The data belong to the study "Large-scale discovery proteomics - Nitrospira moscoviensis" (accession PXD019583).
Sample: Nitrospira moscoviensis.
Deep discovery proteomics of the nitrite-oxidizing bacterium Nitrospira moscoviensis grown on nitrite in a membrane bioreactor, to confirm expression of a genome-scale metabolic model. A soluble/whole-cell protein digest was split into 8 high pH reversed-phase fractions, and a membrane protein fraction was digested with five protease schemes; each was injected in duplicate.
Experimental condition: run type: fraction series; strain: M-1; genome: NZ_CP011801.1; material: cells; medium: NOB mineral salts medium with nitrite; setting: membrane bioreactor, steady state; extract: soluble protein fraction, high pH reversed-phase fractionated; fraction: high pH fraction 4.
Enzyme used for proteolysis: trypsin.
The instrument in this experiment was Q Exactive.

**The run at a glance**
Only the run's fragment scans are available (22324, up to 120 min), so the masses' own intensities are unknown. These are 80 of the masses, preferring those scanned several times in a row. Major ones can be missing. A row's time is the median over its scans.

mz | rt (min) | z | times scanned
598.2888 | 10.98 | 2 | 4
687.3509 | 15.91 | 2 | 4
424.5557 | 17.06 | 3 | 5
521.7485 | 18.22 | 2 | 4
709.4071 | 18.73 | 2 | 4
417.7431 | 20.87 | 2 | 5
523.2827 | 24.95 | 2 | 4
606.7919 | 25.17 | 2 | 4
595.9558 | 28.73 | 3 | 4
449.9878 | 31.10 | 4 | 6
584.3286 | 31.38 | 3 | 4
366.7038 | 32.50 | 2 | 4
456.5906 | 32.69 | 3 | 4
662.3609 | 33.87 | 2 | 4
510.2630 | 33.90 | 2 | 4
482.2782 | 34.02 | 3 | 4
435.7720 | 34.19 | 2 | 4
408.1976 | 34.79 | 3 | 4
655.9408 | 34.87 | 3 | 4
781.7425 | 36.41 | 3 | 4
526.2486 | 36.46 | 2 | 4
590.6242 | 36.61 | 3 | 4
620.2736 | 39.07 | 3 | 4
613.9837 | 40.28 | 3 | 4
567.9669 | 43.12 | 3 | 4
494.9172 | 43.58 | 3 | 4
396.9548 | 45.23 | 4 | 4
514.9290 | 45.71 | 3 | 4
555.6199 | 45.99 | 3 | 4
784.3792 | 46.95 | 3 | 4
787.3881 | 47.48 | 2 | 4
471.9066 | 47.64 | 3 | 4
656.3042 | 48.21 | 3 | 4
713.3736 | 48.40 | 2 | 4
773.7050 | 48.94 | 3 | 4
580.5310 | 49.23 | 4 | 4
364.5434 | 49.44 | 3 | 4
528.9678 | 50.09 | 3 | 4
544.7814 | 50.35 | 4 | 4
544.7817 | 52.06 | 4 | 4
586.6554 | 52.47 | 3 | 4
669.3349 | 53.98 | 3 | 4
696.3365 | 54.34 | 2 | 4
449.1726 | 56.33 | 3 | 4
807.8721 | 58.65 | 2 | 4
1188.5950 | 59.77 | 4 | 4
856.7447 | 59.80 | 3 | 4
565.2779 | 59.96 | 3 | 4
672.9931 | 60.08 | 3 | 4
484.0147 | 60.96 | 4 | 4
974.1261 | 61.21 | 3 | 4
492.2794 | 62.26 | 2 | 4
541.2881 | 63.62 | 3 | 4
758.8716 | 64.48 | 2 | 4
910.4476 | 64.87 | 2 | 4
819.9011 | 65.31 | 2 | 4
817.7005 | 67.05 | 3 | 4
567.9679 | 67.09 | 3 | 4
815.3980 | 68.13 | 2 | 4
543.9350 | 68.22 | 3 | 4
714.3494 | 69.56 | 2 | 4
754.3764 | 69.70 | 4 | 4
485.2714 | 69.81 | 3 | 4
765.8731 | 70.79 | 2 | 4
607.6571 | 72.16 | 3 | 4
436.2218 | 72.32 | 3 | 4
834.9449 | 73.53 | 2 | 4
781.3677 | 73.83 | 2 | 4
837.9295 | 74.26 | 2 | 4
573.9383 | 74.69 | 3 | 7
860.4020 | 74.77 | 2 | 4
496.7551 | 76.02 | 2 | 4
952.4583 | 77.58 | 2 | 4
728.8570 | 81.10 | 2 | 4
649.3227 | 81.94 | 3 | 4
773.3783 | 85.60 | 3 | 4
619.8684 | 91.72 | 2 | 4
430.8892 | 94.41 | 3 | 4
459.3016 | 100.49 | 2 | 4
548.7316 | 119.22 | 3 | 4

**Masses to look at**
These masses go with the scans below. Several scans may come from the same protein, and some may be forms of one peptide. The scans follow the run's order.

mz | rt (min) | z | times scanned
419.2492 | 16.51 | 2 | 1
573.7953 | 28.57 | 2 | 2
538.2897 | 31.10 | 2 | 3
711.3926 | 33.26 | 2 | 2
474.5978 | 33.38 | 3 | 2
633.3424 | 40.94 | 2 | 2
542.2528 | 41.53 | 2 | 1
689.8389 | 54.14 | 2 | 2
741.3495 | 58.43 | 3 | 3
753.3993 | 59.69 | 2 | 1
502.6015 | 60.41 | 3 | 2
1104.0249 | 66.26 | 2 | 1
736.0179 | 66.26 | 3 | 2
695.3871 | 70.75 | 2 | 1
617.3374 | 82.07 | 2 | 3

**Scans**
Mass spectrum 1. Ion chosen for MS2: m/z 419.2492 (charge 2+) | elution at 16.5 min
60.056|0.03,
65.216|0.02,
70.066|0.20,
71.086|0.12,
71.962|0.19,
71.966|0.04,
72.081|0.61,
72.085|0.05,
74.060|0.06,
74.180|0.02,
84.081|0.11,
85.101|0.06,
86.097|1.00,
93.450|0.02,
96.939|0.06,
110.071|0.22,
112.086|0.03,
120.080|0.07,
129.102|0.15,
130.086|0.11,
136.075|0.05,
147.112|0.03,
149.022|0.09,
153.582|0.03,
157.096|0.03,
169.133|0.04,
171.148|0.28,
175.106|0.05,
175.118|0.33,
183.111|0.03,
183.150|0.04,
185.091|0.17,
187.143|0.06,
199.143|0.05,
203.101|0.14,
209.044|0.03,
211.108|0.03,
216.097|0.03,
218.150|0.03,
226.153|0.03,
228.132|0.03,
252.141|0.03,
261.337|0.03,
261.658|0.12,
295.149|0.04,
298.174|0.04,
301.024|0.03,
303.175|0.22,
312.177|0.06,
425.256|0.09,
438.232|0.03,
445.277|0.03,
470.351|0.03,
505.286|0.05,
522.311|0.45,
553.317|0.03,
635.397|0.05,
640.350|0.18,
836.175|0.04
Marked peaks:
y1: 175.118
y2: 312.177
y3: 425.256
y4: 522.311
y4(2+): 261.658
y5: 635.397
b2: 203.101
y2-17: 295.149
y4-17: 505.286
b2-18: 185.091
b3-18: 298.174
a1: 74.060
a2: 175.106
imm(P): 70.066
imm(L/I): 86.097
imm(H): 110.071
imm(R-17): 112.086
Likeliest peptide: TTIPLHR
Estimated probability: 99%

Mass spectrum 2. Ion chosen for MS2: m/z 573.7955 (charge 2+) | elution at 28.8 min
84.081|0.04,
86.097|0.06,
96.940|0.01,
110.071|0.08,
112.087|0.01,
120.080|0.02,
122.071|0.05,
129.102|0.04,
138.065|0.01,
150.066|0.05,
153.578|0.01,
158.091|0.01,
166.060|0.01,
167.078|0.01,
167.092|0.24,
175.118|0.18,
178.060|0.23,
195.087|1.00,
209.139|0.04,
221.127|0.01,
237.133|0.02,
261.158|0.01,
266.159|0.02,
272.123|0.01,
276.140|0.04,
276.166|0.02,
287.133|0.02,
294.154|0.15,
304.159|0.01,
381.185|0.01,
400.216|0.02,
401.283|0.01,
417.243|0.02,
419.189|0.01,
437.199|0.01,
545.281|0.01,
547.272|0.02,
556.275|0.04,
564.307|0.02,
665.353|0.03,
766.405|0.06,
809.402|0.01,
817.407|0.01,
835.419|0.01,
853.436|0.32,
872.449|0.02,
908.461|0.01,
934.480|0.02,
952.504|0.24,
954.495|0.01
Marked peaks:
y1: 175.118
y2: 304.159
y3: 417.243
y4: 564.307
y5: 665.353
y6: 766.405
y7: 853.436
y8: 952.504
y9(2+): 545.281
b2: 195.087
b3: 294.154
b4: 381.185
y1-17: 158.091
y2-17: 287.133
y3-17: 400.216
y7-18: 835.419
b3-18: 276.140
a2: 167.092
a3: 266.159
internal-HV-28: 209.139
internal-HV: 237.133
internal-FL: 261.158
internal-STTF: 437.199
imm(L/I): 86.097
imm(H): 110.071
imm(R-17): 112.087
imm(F): 120.080
Likeliest peptide: GHVSTTFLER
Estimated probability: 99%

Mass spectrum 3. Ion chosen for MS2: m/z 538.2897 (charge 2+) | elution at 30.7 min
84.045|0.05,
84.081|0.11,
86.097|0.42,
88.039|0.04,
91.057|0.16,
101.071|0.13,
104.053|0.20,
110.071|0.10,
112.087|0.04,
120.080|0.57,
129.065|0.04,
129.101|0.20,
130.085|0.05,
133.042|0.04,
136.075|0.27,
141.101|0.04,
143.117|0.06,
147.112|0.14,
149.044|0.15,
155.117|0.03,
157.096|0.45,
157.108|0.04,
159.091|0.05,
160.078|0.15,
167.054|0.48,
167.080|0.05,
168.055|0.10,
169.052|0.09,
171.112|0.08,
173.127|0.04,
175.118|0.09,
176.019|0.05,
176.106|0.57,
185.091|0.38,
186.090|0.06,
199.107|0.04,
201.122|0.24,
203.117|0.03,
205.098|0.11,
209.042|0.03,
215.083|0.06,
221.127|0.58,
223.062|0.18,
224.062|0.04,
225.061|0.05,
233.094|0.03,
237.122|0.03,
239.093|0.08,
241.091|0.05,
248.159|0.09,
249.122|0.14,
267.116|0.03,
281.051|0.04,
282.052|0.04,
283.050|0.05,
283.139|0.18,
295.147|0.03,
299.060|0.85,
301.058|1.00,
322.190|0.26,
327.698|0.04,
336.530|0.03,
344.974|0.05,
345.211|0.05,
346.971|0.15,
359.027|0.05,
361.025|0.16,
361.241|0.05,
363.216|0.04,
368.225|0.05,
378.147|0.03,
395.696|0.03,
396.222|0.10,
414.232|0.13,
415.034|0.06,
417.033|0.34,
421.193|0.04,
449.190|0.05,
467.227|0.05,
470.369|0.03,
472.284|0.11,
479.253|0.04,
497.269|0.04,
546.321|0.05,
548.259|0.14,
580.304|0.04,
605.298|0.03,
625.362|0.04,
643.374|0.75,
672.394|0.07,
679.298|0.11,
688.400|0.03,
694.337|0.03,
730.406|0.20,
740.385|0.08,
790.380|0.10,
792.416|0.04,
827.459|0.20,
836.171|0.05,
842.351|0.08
Marked peaks:
y1: 147.112
y2: 248.159
y3: 361.241
y5: 546.321
y6: 643.374
y6(2+): 322.190
y7: 730.406
y8: 827.459
y8(2+): 414.232
b2: 249.122
y1-18: 129.101
y1-17: 130.085
y6-18: 625.362
a2: 221.127
internal-PGQ: 283.139
internal-PGQI: 396.222
internal-PGQIT: 497.269
internal-PSPGQI: 580.304
imm(Q-17): 84.045
imm(K-17): 84.081
imm(L/I): 86.097
imm(Q): 101.071
imm(F): 120.080
Likeliest peptide: FTPSPGQITK
Estimated probability: 99%

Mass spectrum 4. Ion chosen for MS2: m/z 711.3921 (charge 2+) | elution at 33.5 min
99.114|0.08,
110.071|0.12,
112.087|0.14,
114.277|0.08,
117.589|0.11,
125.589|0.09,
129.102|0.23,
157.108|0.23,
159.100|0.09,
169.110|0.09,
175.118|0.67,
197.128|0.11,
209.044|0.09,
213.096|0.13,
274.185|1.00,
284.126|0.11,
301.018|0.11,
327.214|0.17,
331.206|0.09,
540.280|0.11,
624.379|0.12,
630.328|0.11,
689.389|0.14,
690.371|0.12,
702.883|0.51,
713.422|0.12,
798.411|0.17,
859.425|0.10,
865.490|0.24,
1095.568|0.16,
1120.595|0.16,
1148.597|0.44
Marked peaks:
y1: 175.118
y2: 274.185
y8: 798.411
y11: 1095.568
b3: 327.214
b6: 624.379
b9: 865.490
b12: 1148.597
y1-18: 157.108
y5-17: 540.280
p-17(2+): 702.883
internal-PV: 197.128
imm(R-17): 112.087
Likeliest peptide: RGLPVTPGSPGEVR
Estimated probability: 90%

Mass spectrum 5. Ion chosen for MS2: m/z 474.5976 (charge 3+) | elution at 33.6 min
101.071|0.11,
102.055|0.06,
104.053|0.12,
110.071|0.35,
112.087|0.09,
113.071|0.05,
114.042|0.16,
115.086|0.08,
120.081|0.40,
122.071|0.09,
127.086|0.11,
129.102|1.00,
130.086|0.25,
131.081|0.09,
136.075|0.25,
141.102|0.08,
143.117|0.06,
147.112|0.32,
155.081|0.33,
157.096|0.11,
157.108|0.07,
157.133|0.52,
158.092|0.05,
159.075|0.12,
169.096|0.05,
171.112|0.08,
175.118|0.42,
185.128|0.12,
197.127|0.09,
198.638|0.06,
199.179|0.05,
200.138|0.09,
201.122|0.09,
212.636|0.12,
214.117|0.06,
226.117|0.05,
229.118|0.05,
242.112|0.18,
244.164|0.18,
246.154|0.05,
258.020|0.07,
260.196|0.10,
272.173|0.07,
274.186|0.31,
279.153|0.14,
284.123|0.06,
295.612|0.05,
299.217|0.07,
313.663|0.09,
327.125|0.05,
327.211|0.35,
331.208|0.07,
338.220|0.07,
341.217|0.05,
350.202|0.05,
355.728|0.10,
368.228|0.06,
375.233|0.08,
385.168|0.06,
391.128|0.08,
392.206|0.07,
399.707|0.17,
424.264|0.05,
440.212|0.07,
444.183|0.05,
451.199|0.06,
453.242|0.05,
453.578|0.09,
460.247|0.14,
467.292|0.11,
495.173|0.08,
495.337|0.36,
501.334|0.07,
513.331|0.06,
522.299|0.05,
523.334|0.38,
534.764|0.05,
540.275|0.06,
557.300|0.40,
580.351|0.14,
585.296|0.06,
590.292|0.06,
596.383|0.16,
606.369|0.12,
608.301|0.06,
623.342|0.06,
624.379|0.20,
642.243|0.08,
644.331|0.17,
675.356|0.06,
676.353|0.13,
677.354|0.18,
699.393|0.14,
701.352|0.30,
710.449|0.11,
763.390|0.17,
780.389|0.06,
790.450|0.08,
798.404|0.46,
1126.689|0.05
Same neutral mass as scan 4, at another charge and at about the same time. Recurring here: scan 4's b3, b6, y1, y2 and y8.
Marked peaks:
y1: 175.118
y2: 274.186
y4: 460.247
y5: 557.300
y5(2+): 279.153
y6: 644.331
y7: 701.352
y8: 798.404
y8(2+): 399.707
b3: 327.211
b4: 424.264
b4(2+): 212.636
b5: 523.334
b6: 624.379
y1-18: 157.108
y1-17: 158.092
y5-17: 540.275
y6-18(2+): 313.663
y8-18: 780.389
b6-18: 606.369
a3: 299.217
a5: 495.337
a6: 596.383
internal-PGS: 242.112
internal-PGE: 284.123
imm(E): 102.055
imm(R-17): 112.087
Likeliest peptide: RGLPVTPGSPGEVR
Estimated probability: 99%

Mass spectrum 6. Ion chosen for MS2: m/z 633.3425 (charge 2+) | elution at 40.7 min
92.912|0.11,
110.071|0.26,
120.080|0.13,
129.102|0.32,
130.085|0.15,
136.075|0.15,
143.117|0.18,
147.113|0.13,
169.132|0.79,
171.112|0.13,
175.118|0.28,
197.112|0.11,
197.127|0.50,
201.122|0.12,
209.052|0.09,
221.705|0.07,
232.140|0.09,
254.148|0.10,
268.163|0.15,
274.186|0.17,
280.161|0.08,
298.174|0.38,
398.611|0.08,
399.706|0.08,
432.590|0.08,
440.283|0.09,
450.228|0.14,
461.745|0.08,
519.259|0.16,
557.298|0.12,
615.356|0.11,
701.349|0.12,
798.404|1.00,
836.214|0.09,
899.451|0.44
Compared with scan 4, the neutral mass is about 156.10 Da lighter. Recurring here: that scan's y1, y2 and y8. Shifted by that mass: that scan's b3 to 171.112 (b2 here).
Marked peaks:
y1: 175.118
y2: 274.186
y5: 557.298
y7: 701.349
y8: 798.404
y8(2+): 399.706
y9: 899.451
y9(2+): 450.228
b2: 171.112
b3: 268.163
a2: 143.117
internal-PVT-18: 280.161
internal-PVT: 298.174
Likeliest peptide: GLPVTPGSPGEVR
Estimated probability: 99%

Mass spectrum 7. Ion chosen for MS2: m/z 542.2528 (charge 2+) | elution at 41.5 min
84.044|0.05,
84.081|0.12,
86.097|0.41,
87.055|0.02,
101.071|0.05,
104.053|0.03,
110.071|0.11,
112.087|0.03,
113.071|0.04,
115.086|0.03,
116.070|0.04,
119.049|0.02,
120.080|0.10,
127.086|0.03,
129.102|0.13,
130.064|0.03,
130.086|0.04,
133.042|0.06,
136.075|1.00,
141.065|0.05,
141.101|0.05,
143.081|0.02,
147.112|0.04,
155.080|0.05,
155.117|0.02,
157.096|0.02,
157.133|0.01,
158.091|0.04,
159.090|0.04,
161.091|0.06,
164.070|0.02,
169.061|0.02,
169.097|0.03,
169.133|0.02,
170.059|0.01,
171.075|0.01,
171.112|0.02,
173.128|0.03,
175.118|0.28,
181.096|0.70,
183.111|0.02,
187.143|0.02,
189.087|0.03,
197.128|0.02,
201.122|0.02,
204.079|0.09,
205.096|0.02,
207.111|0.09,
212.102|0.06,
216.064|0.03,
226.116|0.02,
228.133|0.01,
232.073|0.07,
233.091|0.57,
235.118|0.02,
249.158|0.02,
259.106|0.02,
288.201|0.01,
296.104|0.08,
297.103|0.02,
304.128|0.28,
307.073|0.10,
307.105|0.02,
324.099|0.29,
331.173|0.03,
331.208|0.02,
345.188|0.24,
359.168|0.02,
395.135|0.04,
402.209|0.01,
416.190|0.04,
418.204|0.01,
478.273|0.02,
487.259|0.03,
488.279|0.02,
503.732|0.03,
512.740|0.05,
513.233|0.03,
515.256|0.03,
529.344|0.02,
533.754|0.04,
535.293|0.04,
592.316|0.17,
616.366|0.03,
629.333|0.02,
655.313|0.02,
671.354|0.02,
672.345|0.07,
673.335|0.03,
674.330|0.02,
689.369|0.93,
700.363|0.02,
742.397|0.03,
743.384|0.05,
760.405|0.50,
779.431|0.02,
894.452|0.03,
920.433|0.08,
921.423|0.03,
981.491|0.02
Marked peaks:
y1: 175.118
y3: 331.208
y4: 478.273
y5: 535.293
y6: 592.316
y7: 689.369
y7(2+): 345.188
y8: 760.405
y9: 920.433
b2: 324.099
b3: 395.135
y1-17: 158.091
y7-17: 672.345
y8-17: 743.384
a2: 296.104
internal-PG-28: 127.086
internal-GV-28: 129.102
internal-AP-28: 141.101
internal-PG: 155.080
internal-GV: 157.096
internal-AP: 169.097
internal-C[Carbamidomethyl]A-28: 204.079
internal-GF: 205.096
internal-PGG: 212.102
internal-APG: 226.116
internal-C[Carbamidomethyl]A: 232.073
internal-PGGF: 359.168
internal-PGGFG: 416.190
internal-PGGFGV: 515.256
imm(R-17): 112.087
imm(F): 120.080
imm(C(cam)): 133.042
imm(Y): 136.075
Likeliest peptide: YC[Carbamidomethyl]APGGFGVR
Estimated probability: 99%

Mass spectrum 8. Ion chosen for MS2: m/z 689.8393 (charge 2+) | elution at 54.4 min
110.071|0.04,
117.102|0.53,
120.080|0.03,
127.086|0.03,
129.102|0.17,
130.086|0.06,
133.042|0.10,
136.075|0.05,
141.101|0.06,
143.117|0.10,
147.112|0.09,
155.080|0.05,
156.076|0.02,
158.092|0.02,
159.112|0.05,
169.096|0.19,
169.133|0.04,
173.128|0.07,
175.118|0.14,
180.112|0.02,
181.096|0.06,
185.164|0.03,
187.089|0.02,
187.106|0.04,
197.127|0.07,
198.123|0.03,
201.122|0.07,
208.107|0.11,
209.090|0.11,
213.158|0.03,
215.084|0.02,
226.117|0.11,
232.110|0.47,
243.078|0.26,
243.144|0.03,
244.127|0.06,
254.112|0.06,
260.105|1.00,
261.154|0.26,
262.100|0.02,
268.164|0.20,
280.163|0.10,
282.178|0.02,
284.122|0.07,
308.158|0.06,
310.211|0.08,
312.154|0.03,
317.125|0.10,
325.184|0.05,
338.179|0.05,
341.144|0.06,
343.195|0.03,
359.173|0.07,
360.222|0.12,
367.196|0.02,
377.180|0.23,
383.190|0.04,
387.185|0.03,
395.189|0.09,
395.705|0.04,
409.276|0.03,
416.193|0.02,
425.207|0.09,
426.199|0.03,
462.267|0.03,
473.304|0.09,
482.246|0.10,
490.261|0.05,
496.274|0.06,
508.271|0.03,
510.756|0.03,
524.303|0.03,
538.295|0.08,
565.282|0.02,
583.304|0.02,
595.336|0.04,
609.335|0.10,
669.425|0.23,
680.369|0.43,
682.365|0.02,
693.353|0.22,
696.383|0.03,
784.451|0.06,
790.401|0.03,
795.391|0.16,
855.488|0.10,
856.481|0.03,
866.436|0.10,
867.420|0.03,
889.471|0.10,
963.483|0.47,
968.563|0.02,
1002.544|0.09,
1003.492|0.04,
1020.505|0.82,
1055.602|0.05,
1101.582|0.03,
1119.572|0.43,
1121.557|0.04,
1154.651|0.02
Marked peaks:
y1: 175.118
y2: 338.179
y4: 538.295
y5: 609.335
y6: 680.369
y7: 795.391
y8: 866.436
y9: 963.483
y9(2+): 482.246
y10: 1020.505
y10(2+): 510.756
y11: 1119.572
b2: 260.105
b3: 359.173
b4: 416.193
y1-17: 158.092
a2: 232.110
internal-GP-28: 127.086
internal-PA-28: 141.101
internal-GP: 155.080
internal-PA: 169.096
internal-LS-28: 173.128
internal-LS: 201.122
internal-PAD: 284.122
internal-C[Carbamidomethyl]VG: 317.125
internal-GPAD: 341.144
internal-AALS: 343.195
internal-PADAA: 426.199
imm(C(cam)): 133.042
imm(Y): 136.075
Likeliest peptide: VC[Carbamidomethyl]VGPADAALSYR
Estimated probability: 99%
Apparently also in the isolation window: QPVSLADPVLVNK [z=2] - y1 147.112, b2 226.117, y2 261.154, b3 325.184, y3 360.222, y4 473.304, y6 669.425, y7 784.451, y8 855.488, y10 1055.602

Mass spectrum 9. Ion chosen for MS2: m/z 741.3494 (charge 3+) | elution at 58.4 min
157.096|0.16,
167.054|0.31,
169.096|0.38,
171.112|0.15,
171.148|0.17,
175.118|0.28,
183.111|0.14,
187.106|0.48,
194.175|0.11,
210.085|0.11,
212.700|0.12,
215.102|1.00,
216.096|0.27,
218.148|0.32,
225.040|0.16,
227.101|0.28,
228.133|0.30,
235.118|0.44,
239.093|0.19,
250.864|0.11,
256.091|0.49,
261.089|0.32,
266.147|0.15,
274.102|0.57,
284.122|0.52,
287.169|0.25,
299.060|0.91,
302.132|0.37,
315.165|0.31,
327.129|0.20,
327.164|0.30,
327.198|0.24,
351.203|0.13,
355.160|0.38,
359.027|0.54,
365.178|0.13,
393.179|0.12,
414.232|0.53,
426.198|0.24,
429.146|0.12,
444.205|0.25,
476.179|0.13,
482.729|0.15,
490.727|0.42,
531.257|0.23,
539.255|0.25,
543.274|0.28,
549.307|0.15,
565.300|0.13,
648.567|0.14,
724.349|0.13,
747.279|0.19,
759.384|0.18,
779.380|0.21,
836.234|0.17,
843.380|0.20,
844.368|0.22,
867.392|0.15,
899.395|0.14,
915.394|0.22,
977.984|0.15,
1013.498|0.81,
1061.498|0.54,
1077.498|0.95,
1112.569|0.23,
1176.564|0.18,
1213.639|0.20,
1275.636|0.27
Marked peaks:
y2: 218.148
y5: 565.300
y7: 843.380
y8(2+): 490.727
y9: 1077.498
y9(2+): 539.255
y10: 1176.564
y11: 1275.636
b2: 215.102
b3: 302.132
y9-64: 1013.498
y10-64: 1112.569
b3-18: 284.122
b4-18: 355.160
a2: 187.106
internal-SGA: 216.096
internal-GAV: 228.133
internal-DSA-18: 256.091
internal-DSA: 274.102
internal-SGAV: 315.165
internal-PHYDSM[Oxidation]: 747.279
Likeliest peptide: VDSAMESGAVVVPHYDSM[Oxidation]IAK
Estimated probability: 90%

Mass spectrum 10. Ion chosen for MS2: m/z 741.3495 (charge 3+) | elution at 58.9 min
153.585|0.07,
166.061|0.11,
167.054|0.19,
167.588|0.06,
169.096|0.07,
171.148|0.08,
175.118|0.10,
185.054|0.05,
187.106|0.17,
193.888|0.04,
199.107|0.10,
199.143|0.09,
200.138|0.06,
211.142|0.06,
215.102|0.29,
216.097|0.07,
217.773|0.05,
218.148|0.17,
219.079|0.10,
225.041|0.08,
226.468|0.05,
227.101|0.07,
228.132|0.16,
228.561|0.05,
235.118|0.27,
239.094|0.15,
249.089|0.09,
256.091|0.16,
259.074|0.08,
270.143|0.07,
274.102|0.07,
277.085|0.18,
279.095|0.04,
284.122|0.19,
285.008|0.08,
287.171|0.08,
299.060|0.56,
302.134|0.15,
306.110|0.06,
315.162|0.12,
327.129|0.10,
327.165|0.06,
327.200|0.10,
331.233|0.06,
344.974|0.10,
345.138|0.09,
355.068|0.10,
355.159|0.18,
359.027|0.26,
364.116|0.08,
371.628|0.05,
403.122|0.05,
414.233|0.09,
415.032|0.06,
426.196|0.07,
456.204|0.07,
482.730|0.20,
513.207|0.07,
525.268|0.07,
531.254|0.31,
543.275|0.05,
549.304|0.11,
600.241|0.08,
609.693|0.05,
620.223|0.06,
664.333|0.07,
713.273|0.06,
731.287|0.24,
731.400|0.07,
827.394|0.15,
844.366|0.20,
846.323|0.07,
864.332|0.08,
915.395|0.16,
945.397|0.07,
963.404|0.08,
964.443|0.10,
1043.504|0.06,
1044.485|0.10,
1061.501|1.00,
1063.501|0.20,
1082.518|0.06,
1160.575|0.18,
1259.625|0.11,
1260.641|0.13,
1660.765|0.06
Same precursor as scan 9 and at about the same time. A modification may sit on another residue here, which would move the fragments between the two sites. The peaks in common include that scan's b2, b3 and y2.
Marked peaks:
y2: 218.148
y3: 331.233
y5: 549.304
y6: 664.333
y7: 827.394
y8: 964.443
y8(2+): 482.730
y9: 1061.501
y9(2+): 531.254
y10: 1160.575
y11: 1259.625
b2: 215.102
b3: 302.134
b9: 864.332
b10: 963.404
y2-18: 200.138
y9-18: 1043.504
y9-17: 1044.485
b3-18: 284.122
b4-18: 355.159
b5-64: 456.204
b9-18: 846.323
b10-18: 945.397
a2: 187.106
internal-SGA: 216.097
internal-GAV: 228.132
internal-DSA-18: 256.091
internal-DSA: 274.102
internal-SAM[Oxidation]: 306.110
internal-SGAV: 315.162
internal-GAVV: 327.200
internal-ESGA: 345.138
internal-M[Oxidation]ES: 364.116
internal-PHYD: 513.207
internal-PHYDS: 600.241
Likeliest peptide: VDSAM[Oxidation]ESGAVVVPHYDSMIAK
Estimated probability: 99%

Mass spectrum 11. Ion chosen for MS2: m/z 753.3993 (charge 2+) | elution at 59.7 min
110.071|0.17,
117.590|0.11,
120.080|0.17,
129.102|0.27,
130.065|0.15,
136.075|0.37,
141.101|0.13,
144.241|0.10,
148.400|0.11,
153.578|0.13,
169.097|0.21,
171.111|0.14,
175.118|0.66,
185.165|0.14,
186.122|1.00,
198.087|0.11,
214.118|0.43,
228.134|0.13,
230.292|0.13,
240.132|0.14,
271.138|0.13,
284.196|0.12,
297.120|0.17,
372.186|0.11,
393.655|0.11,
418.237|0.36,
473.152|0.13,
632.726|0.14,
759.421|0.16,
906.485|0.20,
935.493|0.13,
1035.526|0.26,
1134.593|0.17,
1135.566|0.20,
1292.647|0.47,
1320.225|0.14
Marked peaks:
y1: 175.118
y3: 418.237
y6: 759.421
y7: 906.485
y8: 1035.526
y9: 1134.593
b2: 214.118
b3: 271.138
b4: 372.186
a2: 186.122
imm(F): 120.080
Likeliest peptide: NVGTVEFLLDKDR
Estimated probability: 99%

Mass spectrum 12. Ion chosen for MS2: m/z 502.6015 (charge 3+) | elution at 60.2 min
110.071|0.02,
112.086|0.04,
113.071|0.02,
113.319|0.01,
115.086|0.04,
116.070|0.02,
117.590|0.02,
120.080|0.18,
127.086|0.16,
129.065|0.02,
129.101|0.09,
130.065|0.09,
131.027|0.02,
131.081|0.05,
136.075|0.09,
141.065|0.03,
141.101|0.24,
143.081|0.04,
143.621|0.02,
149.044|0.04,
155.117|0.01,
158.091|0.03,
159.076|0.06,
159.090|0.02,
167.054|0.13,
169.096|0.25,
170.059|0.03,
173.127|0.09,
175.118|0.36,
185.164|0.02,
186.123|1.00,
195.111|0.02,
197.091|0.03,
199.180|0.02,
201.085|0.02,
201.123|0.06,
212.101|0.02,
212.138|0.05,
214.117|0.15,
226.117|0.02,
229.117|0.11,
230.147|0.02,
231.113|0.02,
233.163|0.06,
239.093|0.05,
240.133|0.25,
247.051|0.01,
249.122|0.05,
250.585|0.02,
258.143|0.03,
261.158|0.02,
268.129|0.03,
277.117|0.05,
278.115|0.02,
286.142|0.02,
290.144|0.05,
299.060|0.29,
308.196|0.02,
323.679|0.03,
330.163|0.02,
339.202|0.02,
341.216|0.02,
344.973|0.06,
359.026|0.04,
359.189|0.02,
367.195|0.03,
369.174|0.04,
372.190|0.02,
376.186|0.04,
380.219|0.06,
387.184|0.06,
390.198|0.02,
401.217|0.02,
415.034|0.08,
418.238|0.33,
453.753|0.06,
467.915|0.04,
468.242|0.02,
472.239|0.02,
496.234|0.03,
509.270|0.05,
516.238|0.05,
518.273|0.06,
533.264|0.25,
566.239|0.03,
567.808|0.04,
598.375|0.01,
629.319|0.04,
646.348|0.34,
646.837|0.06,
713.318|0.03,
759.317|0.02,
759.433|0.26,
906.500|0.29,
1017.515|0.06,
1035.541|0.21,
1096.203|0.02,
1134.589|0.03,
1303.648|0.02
Same neutral mass as scan 11, in a different charge state. The peaks in common include scan 11's b2, b4, y1, y3, y6, y7 and y8.
Marked peaks:
y1: 175.118
y2: 290.144
y3: 418.238
y4: 533.264
y5: 646.348
y5(2+): 323.679
y6: 759.433
y6(2+): 380.219
y7: 906.500
y7(2+): 453.753
y8: 1035.541
y8(2+): 518.273
y9(2+): 567.808
y11(2+): 646.837
b2: 214.117
b4: 372.190
y1-17: 158.091
y3-17: 401.217
y4-17: 516.238
y5-17: 629.319
y8-18(2+): 509.270
b2-17: 197.091
a2: 186.123
internal-GT-28: 131.081
internal-GT-18: 141.065
internal-GT: 159.076
internal-TV-28: 173.127
internal-TV: 201.123
internal-VE: 229.117
internal-FL-28: 233.163
internal-VGT-18: 240.133
internal-EF-28: 249.122
internal-VGT: 258.143
internal-FL: 261.158
internal-EF: 277.117
internal-TVE: 330.163
internal-VEF: 376.186
internal-GTVE: 387.184
internal-EFL: 390.198
internal-LDKD: 472.239
imm(R-17): 112.086
imm(F): 120.080
Likeliest peptide: NVGTVEFLLDKDR
Estimated probability: 99%

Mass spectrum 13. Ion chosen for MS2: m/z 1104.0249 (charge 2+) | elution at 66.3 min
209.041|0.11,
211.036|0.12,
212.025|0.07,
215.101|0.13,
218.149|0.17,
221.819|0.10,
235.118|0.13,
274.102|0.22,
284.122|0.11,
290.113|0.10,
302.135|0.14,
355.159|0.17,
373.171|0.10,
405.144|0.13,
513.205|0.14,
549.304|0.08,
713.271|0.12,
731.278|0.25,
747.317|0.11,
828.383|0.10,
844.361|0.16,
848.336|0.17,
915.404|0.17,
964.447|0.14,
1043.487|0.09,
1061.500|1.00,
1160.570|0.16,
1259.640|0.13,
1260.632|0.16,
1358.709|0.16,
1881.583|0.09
Marked peaks:
y2: 218.149
y5: 549.304
y8: 964.447
y9: 1061.500
y10: 1160.570
y11: 1259.640
y12: 1358.709
b2: 215.101
b3: 302.135
b4: 373.171
b9: 848.336
y9-18: 1043.487
b3-18: 284.122
b4-18: 355.159
internal-PH: 235.118
internal-DSA: 274.102
internal-SAM: 290.113
internal-DSAM: 405.144
internal-PHYD: 513.205
internal-PHYDSM: 731.278
Likeliest peptide: VDSAMESGAVVVPHYDSMIAK via the M+1 peak
Estimated probability: 99%

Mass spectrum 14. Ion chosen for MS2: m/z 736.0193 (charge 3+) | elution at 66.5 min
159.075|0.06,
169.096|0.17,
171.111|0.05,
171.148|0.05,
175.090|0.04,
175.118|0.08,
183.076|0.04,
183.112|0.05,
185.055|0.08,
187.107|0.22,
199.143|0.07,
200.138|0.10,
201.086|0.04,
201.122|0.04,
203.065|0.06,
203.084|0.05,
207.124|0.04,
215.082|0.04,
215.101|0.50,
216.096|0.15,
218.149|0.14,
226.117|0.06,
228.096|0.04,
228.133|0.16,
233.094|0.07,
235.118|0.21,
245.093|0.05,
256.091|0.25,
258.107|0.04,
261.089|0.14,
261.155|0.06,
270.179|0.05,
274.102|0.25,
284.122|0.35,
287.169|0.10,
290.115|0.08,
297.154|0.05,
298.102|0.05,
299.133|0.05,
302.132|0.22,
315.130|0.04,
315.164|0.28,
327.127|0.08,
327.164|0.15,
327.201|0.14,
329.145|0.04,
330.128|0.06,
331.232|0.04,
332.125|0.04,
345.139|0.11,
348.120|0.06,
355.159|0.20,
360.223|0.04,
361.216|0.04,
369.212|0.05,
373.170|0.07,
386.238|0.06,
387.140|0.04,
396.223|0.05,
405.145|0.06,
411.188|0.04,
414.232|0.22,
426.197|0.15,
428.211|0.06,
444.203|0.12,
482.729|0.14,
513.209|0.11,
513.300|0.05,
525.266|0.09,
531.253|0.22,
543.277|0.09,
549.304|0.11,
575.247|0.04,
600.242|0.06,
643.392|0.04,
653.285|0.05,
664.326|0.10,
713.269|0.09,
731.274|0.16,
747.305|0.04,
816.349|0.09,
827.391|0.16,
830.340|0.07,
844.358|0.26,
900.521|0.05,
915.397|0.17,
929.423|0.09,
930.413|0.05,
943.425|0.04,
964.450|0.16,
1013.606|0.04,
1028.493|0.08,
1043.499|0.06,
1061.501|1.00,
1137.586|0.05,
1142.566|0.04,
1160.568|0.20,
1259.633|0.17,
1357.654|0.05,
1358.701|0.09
Relative to scan 9, this peptide measures about 15.99 Da lighter. The peaks in common include scan 9's b2, b3 and y2. Shifted by that mass, divided by the ion's charge: scan 9's y5 to 549.304, y7 to 827.391, y8(2+) to 482.729, y9 to 1061.501, y9(2+) to 531.253.
Marked peaks:
y2: 218.149
y3: 331.232
y5: 549.304
y6: 664.326
y7: 827.391
y8: 964.450
y8(2+): 482.729
y9: 1061.501
y9(2+): 531.253
y10: 1160.568
y11: 1259.633
y12: 1358.701
b2: 215.101
b3: 302.132
b4: 373.170
y2-18: 200.138
y2-17: 201.122
y9-18: 1043.499
y10-18: 1142.566
b3-18: 284.122
b4-18: 355.159
a2: 187.107
internal-SA: 159.075
internal-AV: 171.111
internal-VV-28: 171.148
internal-AM-28: 175.090
internal-DS-18: 185.055
internal-VV: 199.143
internal-DS: 203.065
internal-AM: 203.084
internal-PH-28: 207.124
internal-SGA: 216.096
internal-GAV: 228.133
internal-ME-28: 233.094
internal-PH: 235.118
internal-DSA-18: 256.091
internal-ME: 261.089
internal-AVV: 270.179
internal-DSA: 274.102
internal-SAM: 290.115
internal-SGAV: 315.164
internal-GAVV: 327.201
internal-AME: 332.125
internal-ESGA: 345.139
internal-MES: 348.120
internal-PHYD: 513.209
internal-PHYDSM: 731.274
Likeliest peptide: VDSAMESGAVVVPHYDSMIAK
Estimated probability: 99%

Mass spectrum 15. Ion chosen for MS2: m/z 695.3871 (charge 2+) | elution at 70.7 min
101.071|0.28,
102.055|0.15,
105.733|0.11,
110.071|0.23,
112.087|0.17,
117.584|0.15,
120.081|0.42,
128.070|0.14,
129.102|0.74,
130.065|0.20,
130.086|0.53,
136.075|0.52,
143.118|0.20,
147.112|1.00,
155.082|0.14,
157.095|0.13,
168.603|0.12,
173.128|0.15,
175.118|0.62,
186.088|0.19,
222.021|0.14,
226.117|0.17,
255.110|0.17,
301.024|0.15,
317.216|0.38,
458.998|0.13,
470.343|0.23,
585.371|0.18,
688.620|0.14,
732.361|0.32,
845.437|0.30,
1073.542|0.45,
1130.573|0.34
Marked peaks:
y1: 147.112
y3: 317.216
b6: 732.361
b7: 845.437
b9: 1073.542
b10: 1130.573
y1-18: 129.102
y1-17: 130.086
imm(E): 102.055
imm(R-17): 112.087
imm(F): 120.081
Likeliest peptide: RALDEFIIDGIK
Estimated probability: 90%

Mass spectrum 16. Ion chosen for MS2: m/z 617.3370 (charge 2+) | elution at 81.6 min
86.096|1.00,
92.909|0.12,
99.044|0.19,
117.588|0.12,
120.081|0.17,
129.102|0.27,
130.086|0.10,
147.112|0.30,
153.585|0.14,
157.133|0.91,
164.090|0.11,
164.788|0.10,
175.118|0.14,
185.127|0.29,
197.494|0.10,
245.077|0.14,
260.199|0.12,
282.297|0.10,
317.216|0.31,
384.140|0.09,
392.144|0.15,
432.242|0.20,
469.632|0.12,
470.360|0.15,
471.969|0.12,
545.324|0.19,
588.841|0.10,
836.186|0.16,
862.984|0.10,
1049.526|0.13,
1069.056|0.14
Marked peaks:
y1: 147.112
y3: 317.216
y4: 432.242
y5: 545.324
b2: 185.127
y1-18: 129.102
y1-17: 130.086
a2: 157.133
internal-DE: 245.077
internal-DEF: 392.144
imm(L/I): 86.096
imm(F): 120.081
Likeliest peptide: ALDEFIIDGIK
Estimated probability: 99%

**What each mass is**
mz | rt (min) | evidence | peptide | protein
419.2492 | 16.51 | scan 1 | TTIPLHR | accC
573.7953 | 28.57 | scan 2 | GHVSTTFLER | accC
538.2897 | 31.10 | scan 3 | FTPSPGQITK | accC
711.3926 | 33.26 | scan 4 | RGLPVTPGSPGEVR | accC
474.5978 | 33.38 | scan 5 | RGLPVTPGSPGEVR | accC
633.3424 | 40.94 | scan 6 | GLPVTPGSPGEVR | accC
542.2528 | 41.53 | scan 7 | YC[Carbamidomethyl]APGGFGVR | accC
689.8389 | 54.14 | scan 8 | VC[Carbamidomethyl]VGPADAALSYR | accC
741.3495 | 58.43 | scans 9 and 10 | VDSAM[Oxidation]ESGAVVVPHYDSMIAK | accC
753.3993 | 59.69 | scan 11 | NVGTVEFLLDKDR | accC
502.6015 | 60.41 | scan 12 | NVGTVEFLLDKDR | accC
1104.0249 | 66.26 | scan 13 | VDSAMESGAVVVPHYDSMIAK via the M+1 peak | accC
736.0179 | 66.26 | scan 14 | VDSAMESGAVVVPHYDSMIAK | accC
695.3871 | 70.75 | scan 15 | RALDEFIIDGIK | accC
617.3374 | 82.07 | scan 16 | ALDEFIIDGIK | accC

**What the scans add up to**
- Scans 1, 2, 3, 4, 5, 6, 7, 8, 9, 10, 11, 12, 13, 14, 15 and 16: 11 peptides of Biotin carboxylase (accC, A0A0K2GCB2). These scans cover residues 49-61, 126-139, 270-282, 347-387, 404-422 and 433-442 of its 446 residues.